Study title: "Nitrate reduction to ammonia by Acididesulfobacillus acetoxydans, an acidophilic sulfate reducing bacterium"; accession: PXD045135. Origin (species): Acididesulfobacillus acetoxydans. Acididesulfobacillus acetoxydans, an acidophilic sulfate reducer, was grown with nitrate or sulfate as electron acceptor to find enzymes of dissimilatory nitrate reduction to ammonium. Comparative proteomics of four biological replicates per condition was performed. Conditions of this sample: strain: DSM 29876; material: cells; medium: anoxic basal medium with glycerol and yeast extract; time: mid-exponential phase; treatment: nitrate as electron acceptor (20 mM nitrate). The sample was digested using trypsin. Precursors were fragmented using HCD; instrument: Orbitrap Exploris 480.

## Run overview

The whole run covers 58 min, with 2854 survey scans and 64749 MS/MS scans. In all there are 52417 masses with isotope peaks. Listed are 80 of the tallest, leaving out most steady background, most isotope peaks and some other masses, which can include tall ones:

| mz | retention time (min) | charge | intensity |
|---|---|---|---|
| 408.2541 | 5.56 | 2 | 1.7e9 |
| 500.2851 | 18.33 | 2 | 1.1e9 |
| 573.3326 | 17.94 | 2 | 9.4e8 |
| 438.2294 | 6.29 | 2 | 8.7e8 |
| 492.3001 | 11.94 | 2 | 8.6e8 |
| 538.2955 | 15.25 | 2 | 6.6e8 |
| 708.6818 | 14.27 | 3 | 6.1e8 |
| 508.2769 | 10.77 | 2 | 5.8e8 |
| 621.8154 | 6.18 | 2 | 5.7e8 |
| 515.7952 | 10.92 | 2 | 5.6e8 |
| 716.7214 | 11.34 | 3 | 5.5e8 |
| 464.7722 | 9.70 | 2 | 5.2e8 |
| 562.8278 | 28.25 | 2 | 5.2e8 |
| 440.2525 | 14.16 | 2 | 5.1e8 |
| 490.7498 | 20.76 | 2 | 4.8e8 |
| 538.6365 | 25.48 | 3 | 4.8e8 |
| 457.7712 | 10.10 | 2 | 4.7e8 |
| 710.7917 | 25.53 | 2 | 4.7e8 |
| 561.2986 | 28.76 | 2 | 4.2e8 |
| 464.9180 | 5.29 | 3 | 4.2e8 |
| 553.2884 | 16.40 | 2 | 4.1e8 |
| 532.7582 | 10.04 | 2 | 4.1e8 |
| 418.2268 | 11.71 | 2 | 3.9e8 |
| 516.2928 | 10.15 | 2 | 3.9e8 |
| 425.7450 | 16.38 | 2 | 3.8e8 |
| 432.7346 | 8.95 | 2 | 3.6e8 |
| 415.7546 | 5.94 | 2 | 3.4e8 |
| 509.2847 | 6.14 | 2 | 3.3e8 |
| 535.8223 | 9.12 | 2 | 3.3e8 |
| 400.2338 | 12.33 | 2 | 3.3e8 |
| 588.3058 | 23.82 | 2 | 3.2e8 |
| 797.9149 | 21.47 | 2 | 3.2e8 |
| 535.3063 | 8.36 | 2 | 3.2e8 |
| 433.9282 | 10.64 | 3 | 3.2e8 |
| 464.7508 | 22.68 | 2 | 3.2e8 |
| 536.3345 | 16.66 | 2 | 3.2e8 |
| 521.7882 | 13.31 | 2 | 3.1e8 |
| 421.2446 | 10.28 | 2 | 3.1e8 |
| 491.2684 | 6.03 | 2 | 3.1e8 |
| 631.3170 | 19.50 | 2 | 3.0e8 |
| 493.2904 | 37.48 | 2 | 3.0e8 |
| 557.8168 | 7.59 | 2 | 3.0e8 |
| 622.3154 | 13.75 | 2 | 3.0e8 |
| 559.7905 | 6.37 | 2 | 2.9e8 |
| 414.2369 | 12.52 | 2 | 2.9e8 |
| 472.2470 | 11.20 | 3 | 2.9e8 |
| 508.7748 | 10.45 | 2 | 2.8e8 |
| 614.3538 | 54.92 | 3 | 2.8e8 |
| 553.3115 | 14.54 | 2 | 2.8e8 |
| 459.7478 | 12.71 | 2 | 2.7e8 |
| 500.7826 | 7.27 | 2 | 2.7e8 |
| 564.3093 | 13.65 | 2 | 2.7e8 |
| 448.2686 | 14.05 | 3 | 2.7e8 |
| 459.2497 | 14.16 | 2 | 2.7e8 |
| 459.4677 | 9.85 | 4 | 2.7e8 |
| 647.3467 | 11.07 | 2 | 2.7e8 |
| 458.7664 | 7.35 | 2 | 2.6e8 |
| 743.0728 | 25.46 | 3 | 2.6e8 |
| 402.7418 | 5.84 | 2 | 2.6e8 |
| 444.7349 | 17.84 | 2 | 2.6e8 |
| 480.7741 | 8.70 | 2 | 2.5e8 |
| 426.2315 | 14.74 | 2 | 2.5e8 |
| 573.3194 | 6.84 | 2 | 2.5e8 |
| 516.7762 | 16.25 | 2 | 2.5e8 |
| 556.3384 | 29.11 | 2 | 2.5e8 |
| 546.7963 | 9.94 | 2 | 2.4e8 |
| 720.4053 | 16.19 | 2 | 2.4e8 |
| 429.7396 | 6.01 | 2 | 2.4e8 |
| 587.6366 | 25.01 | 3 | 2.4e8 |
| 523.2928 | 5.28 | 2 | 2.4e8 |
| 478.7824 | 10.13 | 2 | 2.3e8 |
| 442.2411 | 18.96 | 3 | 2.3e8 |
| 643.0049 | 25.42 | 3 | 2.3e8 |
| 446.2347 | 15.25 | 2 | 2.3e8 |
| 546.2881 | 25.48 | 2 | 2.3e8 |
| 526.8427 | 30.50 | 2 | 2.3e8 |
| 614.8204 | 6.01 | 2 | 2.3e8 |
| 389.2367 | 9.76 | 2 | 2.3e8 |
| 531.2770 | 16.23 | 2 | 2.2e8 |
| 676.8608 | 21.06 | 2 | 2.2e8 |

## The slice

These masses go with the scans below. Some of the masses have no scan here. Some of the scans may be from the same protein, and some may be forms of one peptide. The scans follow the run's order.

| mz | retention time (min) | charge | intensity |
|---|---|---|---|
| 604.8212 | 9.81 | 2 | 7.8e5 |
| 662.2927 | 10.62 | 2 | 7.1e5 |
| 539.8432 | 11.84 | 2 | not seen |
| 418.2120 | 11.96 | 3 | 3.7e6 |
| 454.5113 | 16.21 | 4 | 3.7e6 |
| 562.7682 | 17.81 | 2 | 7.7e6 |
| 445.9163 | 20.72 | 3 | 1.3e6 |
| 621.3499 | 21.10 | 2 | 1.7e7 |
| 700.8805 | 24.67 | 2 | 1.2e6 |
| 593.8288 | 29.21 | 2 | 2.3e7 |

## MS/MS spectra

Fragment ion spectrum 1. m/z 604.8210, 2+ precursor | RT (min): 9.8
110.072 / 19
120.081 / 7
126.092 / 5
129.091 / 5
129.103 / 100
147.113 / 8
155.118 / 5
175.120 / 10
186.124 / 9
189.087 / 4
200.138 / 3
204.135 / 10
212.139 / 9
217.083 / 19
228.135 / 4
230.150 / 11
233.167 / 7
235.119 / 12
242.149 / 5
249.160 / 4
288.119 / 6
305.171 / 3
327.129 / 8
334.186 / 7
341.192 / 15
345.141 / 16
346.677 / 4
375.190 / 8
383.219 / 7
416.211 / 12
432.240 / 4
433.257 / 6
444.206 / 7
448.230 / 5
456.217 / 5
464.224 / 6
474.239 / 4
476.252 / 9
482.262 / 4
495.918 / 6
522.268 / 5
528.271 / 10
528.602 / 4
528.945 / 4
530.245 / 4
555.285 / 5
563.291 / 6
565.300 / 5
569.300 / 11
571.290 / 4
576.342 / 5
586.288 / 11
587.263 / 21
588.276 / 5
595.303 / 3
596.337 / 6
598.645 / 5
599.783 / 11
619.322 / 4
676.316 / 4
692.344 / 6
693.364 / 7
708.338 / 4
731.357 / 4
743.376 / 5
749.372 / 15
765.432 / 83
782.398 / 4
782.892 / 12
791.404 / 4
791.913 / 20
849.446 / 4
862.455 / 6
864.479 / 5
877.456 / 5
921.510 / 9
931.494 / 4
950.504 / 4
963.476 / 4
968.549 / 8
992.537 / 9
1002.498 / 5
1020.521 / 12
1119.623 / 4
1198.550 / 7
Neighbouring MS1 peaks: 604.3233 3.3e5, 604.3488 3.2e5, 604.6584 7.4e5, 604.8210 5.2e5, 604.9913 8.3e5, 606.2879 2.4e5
Identified fragments:
110.072 → immonium H
129.103 → y1-H2O
147.113 → y1
189.087 → a2
217.083 → b2
228.135 → AGV internal
288.119 → b3
327.129 → b4-H2O
334.186 → PVH internal
345.141 → b4
383.219 → y7++
416.211 → a5
432.240 → y4
433.257 → VPVH internal
444.206 → b5
569.300 → y5
619.322 → PVHVGE internal
765.432 → y7
864.479 → y8
921.510 → y9
992.537 → y10
Top candidate: TDAGVPVHVGEK
Confidence: 98%
Other candidates: n/a

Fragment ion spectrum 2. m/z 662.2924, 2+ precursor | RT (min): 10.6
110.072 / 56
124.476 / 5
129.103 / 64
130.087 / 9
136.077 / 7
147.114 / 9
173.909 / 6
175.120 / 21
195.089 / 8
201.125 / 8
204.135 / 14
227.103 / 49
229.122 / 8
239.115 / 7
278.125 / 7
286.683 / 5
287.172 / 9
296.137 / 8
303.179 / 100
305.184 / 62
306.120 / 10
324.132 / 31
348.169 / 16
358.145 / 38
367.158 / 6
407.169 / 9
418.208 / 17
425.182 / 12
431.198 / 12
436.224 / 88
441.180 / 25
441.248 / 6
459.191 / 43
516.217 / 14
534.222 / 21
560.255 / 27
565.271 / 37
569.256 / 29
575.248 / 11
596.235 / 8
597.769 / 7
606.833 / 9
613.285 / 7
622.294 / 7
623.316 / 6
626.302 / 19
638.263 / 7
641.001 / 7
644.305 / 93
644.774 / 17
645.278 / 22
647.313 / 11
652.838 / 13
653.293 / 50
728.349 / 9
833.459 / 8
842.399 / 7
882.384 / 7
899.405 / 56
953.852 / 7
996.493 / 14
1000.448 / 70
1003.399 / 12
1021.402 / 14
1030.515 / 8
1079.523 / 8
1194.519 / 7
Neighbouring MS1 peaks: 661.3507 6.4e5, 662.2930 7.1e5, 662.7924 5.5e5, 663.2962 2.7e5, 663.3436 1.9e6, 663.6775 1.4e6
Identified fragments:
110.072 → immonium H
136.077 → immonium Y
175.120 → y1
195.089 → GH internal
239.115 → HT internal
296.137 → a3
303.179 → y2
306.120 → b3-H2O
324.132 → b3
407.169 → b4-H2O
418.208 → y3
425.182 → b4
560.255 → y9-H2O++
565.271 → y4
569.256 → y9++
596.235 → b6
597.769 → y10++
653.293 → p-H2O++
728.349 → y5
882.384 → y7-NH3
899.405 → y7
1000.448 → y8
1003.399 → b9-H2O
1021.402 → b9
1194.519 → y10
Top candidate: EGHTGNYFDQR
Confidence: 99%
Other candidates: n/a

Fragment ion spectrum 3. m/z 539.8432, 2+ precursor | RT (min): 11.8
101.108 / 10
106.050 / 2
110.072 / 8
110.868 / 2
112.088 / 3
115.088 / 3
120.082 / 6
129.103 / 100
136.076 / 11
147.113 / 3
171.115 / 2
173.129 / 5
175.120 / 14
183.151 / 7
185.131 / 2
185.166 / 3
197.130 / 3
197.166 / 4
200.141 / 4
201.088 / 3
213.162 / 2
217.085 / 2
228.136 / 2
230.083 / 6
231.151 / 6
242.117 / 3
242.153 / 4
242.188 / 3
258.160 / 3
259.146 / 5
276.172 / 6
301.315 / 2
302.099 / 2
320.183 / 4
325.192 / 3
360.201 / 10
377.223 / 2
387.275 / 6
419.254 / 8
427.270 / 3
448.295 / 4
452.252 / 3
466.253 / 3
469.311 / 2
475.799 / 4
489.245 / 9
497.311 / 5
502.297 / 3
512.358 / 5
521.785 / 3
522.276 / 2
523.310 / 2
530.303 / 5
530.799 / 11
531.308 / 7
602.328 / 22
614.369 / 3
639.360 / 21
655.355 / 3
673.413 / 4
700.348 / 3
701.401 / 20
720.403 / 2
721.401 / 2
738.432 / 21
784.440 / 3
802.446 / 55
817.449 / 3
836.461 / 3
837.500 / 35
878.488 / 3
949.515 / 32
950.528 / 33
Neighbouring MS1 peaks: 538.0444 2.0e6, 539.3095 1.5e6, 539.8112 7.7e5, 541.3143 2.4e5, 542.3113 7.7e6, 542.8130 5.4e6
Identified fragments:
101.108 → a1
110.072 → immonium H
112.088 → immonium R-NH3
175.120 → y1
242.188 → b2
320.183 → y5++
387.275 → y3
419.254 → y7++
475.799 → y8++
502.297 → y4
639.360 → y5
721.401 → y6-NH3
738.432 → y6
837.500 → y7
Top candidate: KIVVHDLVR
Confidence: 99%
Other candidates: n/a
Another precursor seems to contribute: KFTVIEANR (2+, m/z 539.31): b2 276.172, y3 360.201, b3 377.223, y4 489.245, y5 602.328, y6 701.401, y7 802.446, y8 949.515

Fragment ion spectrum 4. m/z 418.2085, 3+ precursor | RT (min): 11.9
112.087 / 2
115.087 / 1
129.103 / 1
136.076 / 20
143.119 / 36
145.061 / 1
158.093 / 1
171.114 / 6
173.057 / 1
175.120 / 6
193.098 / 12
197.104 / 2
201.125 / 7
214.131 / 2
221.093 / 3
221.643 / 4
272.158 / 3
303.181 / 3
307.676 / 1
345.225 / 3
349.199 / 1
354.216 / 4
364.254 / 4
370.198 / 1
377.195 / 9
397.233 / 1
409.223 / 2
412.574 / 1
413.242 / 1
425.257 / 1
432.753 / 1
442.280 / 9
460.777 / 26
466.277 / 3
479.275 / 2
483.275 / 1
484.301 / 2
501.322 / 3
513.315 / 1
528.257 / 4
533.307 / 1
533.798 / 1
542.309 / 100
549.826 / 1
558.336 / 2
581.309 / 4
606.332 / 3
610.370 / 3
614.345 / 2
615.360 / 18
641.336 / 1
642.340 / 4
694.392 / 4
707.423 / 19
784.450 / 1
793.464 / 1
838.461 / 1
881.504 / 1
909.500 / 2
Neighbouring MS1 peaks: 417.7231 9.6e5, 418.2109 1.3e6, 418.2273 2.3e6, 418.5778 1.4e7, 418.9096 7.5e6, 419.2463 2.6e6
Identified fragments:
112.087 → immonium R-NH3
129.103 → y1-H2O
136.076 → immonium Y
145.061 → a2
173.057 → b2
397.233 → y6++
432.753 → y7++
466.277 → y3
483.275 → y8++
581.309 → y4
694.392 → y5
793.464 → y6
Top candidate: DGDTAVIDYRK
Confidence: 90%
Other candidates: n/a

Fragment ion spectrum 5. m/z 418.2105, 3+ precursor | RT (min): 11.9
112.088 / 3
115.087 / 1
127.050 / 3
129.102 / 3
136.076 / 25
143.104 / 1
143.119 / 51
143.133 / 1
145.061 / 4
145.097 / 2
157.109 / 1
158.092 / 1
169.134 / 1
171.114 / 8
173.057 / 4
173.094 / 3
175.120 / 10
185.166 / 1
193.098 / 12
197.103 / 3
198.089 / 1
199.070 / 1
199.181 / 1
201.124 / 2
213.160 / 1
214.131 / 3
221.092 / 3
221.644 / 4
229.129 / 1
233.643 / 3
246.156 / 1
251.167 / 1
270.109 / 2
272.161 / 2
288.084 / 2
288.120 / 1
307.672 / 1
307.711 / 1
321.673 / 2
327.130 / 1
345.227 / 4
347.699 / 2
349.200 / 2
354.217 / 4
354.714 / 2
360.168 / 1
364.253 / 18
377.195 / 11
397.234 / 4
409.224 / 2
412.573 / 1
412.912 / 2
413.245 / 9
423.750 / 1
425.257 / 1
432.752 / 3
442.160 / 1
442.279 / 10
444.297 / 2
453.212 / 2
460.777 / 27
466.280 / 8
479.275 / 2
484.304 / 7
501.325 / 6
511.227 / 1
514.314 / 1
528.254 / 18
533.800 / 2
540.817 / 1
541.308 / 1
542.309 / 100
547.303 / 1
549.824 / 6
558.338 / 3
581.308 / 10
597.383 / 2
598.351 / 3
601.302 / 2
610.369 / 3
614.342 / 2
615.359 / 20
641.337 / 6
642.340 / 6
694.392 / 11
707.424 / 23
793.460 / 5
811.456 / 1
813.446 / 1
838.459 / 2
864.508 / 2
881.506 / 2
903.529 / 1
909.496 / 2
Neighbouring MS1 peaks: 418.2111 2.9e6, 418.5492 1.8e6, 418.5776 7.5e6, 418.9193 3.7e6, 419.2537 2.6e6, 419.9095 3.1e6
Same precursor as scan 4 and at about the same time. Shared peaks include that scan's b2, y3, y4, y5, y6, y6++ and y7++.
Identified fragments:
112.088 → immonium R-NH3
129.102 → y1-H2O
136.076 → immonium Y
145.061 → a2
173.057 → b2
233.643 → y3++
288.084 → b3
347.699 → y5++
397.234 → y6++
423.750 → y7-H2O++
432.752 → y7++
442.160 → b5-H2O
466.280 → y3
581.308 → y4
694.392 → y5
793.460 → y6
Top candidate: DGDTAVIDYRK
Confidence: 90%
Other candidates: n/a
Another precursor seems to contribute: GYGGGVIGR (2+, m/z 418.22): y1 175.120, b2 221.092, y3 345.227, y4 444.297, y6 558.338, y7 615.359

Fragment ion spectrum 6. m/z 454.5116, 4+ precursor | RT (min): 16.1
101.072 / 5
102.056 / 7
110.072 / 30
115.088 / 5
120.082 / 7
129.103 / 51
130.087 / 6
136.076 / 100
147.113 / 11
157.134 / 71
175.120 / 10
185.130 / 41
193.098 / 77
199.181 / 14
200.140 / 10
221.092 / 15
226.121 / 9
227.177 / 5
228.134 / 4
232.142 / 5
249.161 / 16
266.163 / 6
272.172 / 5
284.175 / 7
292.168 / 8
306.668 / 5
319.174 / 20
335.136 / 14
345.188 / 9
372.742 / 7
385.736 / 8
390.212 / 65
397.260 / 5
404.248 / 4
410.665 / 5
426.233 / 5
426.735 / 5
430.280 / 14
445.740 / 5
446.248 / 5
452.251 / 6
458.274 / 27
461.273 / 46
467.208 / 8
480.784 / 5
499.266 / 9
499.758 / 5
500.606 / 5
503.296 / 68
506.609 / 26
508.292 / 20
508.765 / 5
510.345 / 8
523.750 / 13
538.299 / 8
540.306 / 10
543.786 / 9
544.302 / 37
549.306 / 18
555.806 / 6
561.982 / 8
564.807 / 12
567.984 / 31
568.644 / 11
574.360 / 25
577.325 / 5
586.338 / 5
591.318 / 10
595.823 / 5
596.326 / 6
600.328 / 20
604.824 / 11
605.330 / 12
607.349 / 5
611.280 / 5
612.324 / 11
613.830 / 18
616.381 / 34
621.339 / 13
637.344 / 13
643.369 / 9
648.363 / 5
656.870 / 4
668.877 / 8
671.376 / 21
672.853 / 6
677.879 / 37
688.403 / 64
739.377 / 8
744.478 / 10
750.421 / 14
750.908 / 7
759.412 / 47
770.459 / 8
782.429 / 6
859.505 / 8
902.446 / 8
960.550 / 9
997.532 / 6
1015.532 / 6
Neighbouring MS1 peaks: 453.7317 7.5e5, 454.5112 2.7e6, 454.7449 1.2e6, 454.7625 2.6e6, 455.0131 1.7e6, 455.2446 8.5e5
Identified fragments:
102.056 → immonium E
110.072 → immonium H
136.076 → immonium Y
157.134 → a2
175.120 → y1
185.130 → b2
199.181 → LL-CO internal
227.177 → LL internal
232.142 → y2
292.168 → YK internal
319.174 → y3
372.742 → y7++
390.212 → y4
452.251 → y12+++
461.273 → b4
480.784 → y9++
503.296 → y5
506.609 → y13+++
540.306 → y10-H2O++
544.302 → y14+++
549.306 → y10++
567.984 → y15+++
591.318 → b10-H2O++
600.328 → b10++
604.824 → y11-H2O++
605.330 → y11-H2O++ M+1
613.830 → y11++
616.381 → y6
648.363 → b11-NH3++
656.870 → b11++
668.877 → y12-H2O++
677.879 → y12++
744.478 → y7
759.412 → y13++
859.505 → y8
960.550 → y9
Top candidate: LALYKEHTDKLLASGR
Confidence: 99%
Other candidates: n/a
Another precursor seems to contribute: RSTIYPQMVGHTIAVHDGRK (5+, m/z 454.05): y1 147.113, b3 345.188, b4 458.274, y5 612.324, b5 621.339, y7 782.429

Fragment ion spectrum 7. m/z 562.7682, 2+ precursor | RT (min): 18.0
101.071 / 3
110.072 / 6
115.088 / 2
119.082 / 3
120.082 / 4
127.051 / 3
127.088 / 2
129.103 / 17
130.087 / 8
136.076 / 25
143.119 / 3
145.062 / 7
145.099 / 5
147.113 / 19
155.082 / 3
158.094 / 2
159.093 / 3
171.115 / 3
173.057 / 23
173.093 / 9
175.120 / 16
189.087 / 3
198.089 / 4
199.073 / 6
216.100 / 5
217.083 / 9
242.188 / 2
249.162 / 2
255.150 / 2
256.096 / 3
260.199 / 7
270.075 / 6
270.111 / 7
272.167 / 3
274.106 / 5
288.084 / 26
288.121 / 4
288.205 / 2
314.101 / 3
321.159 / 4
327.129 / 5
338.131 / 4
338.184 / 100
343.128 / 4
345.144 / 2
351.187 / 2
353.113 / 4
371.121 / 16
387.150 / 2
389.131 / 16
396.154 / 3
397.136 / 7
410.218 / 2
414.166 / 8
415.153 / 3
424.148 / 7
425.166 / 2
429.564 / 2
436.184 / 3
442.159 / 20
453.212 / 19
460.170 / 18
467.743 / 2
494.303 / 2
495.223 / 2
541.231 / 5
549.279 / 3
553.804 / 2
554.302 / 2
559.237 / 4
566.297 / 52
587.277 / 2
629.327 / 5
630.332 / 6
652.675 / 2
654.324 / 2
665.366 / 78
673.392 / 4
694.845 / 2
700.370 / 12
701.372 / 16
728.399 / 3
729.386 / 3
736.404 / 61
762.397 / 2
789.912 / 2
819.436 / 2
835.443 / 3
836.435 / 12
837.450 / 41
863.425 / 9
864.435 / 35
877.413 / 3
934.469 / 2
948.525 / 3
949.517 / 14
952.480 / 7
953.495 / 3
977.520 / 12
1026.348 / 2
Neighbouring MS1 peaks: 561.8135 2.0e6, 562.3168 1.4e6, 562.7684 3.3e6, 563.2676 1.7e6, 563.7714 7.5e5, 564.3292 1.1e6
Compared with scan 5, the neutral mass is about 128.09 Da lighter. The peaks in common include that scan's b2 and b3. Moved by the same mass: that scan's y3 to 338.184 (y2 here), y4 to 453.212 (y3 here), y5 to 566.297 (y4 here), y6 to 665.366 (y5 here).
Identified fragments:
136.076 → immonium Y
143.119 → AV-CO internal
145.062 → a2
145.099 → TA-CO internal
155.082 → TA-H2O internal
158.094 → y1-NH3
171.115 → AV internal
173.057 → b2
173.093 → TA internal
175.120 → y1
189.087 → DT-CO internal
199.073 → DT-H2O internal
217.083 → DT internal
256.096 → GDT-H2O internal
270.075 → b3-H2O
270.111 → DTA-H2O internal
274.106 → GDT internal
288.084 → b3
288.121 → DTA internal
321.159 → y2-NH3
338.184 → y2
345.144 → GDTA internal
371.121 → b4-H2O
389.131 → b4
436.184 → y3-NH3
442.159 → b5-H2O
453.212 → y3
460.170 → b5
467.743 → y8-H2O++
541.231 → b6-H2O
559.237 → b6
566.297 → y4
665.366 → y5
736.404 → y6
819.436 → y7-H2O
837.450 → y7
934.469 → y8-H2O
952.480 → y8
Top candidate: DGDTAVIDYR
Confidence: 99%
Other candidates: n/a
Another precursor seems to contribute: RETLEAYIK (2+, m/z 561.81): y1 147.113, y2 260.199, y4 494.303, b5 629.327, b6 700.370, b7 863.425

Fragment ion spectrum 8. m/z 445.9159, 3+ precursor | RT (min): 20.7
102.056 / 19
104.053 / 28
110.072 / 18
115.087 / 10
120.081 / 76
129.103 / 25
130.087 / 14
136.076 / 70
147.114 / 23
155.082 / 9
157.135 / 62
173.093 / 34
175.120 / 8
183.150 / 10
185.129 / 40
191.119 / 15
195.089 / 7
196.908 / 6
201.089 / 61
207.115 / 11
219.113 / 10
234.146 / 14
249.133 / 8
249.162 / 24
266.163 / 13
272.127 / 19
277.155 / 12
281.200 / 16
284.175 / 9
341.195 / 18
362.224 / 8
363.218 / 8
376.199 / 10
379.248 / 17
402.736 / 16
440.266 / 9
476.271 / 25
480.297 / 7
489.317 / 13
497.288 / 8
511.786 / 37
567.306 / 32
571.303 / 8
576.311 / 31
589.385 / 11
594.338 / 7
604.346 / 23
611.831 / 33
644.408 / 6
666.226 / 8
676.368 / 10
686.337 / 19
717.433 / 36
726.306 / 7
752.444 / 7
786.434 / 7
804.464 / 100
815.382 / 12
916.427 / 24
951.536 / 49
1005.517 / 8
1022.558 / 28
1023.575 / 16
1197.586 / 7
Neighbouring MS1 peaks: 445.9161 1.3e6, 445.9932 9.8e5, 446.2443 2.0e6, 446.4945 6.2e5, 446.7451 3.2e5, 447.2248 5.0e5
Identified fragments:
102.056 → immonium E
120.081 → immonium F
129.103 → y1-H2O
130.087 → y1-NH3
147.114 → y1
157.135 → a2
173.093 → AE-CO internal
185.129 → b2
191.119 → AF-CO internal
201.089 → AE internal
219.113 → AF internal
234.146 → y2
272.127 → AEA internal
402.736 → y7++
476.271 → y8++
489.317 → y4
511.786 → y9++
567.306 → y10-H2O++
576.311 → y10++
604.346 → y5
611.831 → y11++
717.433 → y6
804.464 → y7
951.536 → y8
Top candidate: LAEAFSLDRVSK
Confidence: 99%
Other candidates: n/a
Another precursor seems to contribute: KHIPIYLTEDMVGHK (4+, m/z 445.99): b2 266.163, y2 284.175, y3 341.195, b3 379.248, y4 440.266, y5 571.303, b5 589.385, y6 686.337, y7 815.382, y8 916.427

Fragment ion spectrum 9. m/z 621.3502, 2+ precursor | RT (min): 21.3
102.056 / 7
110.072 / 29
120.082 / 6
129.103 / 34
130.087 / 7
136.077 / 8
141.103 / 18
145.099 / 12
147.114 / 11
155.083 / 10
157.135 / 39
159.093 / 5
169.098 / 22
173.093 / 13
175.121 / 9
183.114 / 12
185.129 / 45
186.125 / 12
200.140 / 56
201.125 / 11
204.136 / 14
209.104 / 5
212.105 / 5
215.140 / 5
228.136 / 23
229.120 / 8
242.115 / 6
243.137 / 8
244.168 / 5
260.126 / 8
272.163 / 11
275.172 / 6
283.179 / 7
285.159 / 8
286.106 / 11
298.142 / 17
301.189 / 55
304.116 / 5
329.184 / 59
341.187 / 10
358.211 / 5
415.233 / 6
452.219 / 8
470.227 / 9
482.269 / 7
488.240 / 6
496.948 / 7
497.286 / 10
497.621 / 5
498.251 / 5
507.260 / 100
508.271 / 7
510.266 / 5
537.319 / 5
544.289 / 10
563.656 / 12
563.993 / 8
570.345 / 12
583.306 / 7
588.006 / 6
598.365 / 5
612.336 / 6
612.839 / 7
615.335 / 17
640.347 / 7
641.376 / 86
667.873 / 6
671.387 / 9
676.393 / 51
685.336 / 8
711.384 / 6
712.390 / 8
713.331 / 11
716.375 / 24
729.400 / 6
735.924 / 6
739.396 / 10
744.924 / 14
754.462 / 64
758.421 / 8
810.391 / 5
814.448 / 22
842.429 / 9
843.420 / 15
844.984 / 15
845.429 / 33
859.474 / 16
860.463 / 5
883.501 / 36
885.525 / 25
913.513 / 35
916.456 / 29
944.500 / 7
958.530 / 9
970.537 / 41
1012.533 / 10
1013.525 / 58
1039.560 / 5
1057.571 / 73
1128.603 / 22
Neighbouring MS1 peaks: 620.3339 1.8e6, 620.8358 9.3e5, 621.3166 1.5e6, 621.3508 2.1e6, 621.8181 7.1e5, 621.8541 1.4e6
Identified fragments:
102.056 → immonium E
157.135 → a2
185.129 → b2
212.105 → PGG internal
244.168 → a3
272.163 → b3
286.106 → SSE-H2O internal
304.116 → SSE internal
329.184 → y4
341.187 → b4-H2O
470.227 → b5-H2O
488.240 → b5
612.839 → p-NH3++
641.376 → y7
754.462 → y8
814.448 → b8
883.501 → y9
885.525 → a9
913.513 → b9
970.537 → y10
1039.560 → y11-H2O
1057.571 → y11
1128.603 → y12
Top candidate: LASSELGRVPGGV
Confidence: 99%
Other candidates: n/a
Another precursor seems to contribute: NIGIMAHIDAGK (2+, m/z 620.33): y1 147.114, y2 204.136, b2 228.136, y3 275.172, b3 285.159, y6 640.347, y7 711.384, y8 842.429, y10 1012.533

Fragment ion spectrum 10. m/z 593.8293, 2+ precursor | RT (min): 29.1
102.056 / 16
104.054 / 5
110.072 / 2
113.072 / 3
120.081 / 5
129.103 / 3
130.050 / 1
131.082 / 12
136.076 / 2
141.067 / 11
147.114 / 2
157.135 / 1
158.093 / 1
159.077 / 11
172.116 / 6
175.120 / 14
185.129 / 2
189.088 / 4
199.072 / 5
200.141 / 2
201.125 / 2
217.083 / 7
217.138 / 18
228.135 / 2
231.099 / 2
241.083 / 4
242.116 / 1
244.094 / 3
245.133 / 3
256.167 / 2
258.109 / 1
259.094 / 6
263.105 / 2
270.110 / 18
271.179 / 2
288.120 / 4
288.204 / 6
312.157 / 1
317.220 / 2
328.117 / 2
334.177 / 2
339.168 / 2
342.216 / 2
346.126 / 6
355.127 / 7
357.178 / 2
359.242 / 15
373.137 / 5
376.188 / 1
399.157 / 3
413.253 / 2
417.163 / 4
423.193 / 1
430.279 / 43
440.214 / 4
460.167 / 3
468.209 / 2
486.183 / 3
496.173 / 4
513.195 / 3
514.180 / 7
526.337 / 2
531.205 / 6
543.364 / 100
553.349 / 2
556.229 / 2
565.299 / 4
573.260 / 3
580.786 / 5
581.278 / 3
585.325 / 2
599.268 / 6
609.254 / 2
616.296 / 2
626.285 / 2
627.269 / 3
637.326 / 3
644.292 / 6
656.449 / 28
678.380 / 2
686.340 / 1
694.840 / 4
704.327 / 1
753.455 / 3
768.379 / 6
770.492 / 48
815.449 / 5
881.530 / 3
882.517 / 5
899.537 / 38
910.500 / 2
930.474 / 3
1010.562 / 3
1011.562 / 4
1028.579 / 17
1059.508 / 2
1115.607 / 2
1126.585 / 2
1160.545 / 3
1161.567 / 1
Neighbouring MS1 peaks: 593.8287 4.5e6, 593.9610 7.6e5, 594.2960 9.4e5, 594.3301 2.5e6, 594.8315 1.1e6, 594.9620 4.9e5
Identified fragments:
102.056 → immonium E
131.082 → a2
141.067 → b2-H2O
157.135 → LA-CO internal
158.093 → y1-NH3
159.077 → b2
175.120 → y1
185.129 → LA internal
189.088 → SE-CO internal
199.072 → SE-H2O internal
200.141 → NI-CO internal
217.083 → SE internal
228.135 → NI internal
231.099 → EE-CO internal
241.083 → EE-H2O internal
244.094 → EN internal
256.167 → LAA internal
259.094 → EE internal
270.110 → b3-H2O
271.179 → y2-NH3
288.120 → b3
288.204 → y2
328.117 → SEE-H2O internal
339.168 → ENI-H2O internal
342.216 → y3-NH3
346.126 → SEE internal
355.127 → EEN-H2O internal
357.178 → ENI internal
359.242 → y3
373.137 → EEN internal
399.157 → b4-H2O
413.253 → y4-NH3
417.163 → b4
430.279 → y4
460.167 → SEEN internal
513.195 → b5-H2O
514.180 → b5-NH3
526.337 → y5-NH3
531.205 → b5
543.364 → y5
616.296 → a6
626.285 → b6-H2O
627.269 → b6-NH3
644.292 → b6
656.449 → y6
770.492 → y7
881.530 → y8-H2O
882.517 → y8-NH3
899.537 → y8
1010.562 → y9-H2O
1011.562 → y9-H2O M+1
1028.579 → y9
1115.607 → y10
Top candidate: ASEENILAALR
Confidence: 99%
Other candidates: n/a
Another precursor seems to contribute: MIFDLTEDHIMMRK (3+, m/z 593.96): y1 147.114, b2 245.133, y4 565.299, y5 678.380, y7 930.474, y8 1059.508

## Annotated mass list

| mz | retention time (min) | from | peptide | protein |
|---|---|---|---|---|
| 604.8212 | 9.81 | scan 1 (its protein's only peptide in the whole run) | TDAGVPVHVGEK | ABC transporter, permease protein (A0A8S0VW68) (rests on one peptide) |
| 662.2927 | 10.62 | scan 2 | EGHTGNYFDQR | Uroporphyrinogen decarboxylase (A0A8S0WN06) |
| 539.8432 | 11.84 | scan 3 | KIVVHDLVR | gltX |
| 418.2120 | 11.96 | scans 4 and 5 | DGDTAVIDYRK | gltX |
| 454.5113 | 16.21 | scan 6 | LALYKEHTDKLLASGR | gltX |
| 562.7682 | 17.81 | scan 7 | DGDTAVIDYR | gltX |
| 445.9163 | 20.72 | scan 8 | LAEAFSLDRVSK | gltX |
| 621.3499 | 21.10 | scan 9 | LASSELGRVPGGV | gltX |
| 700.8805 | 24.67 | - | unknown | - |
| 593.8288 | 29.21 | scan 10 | ASEENILAALR | gltX |

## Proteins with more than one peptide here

- Scans 3, 4, 5, 6, 7, 8, 9 and 10: 7 peptides of Glutamate--tRNA ligase (gltX, A0A8S0W6P9). These scans cover residues 52-62, 87-102, 162-170, 255-265, 296-307 and 478-490 of its 490 residues.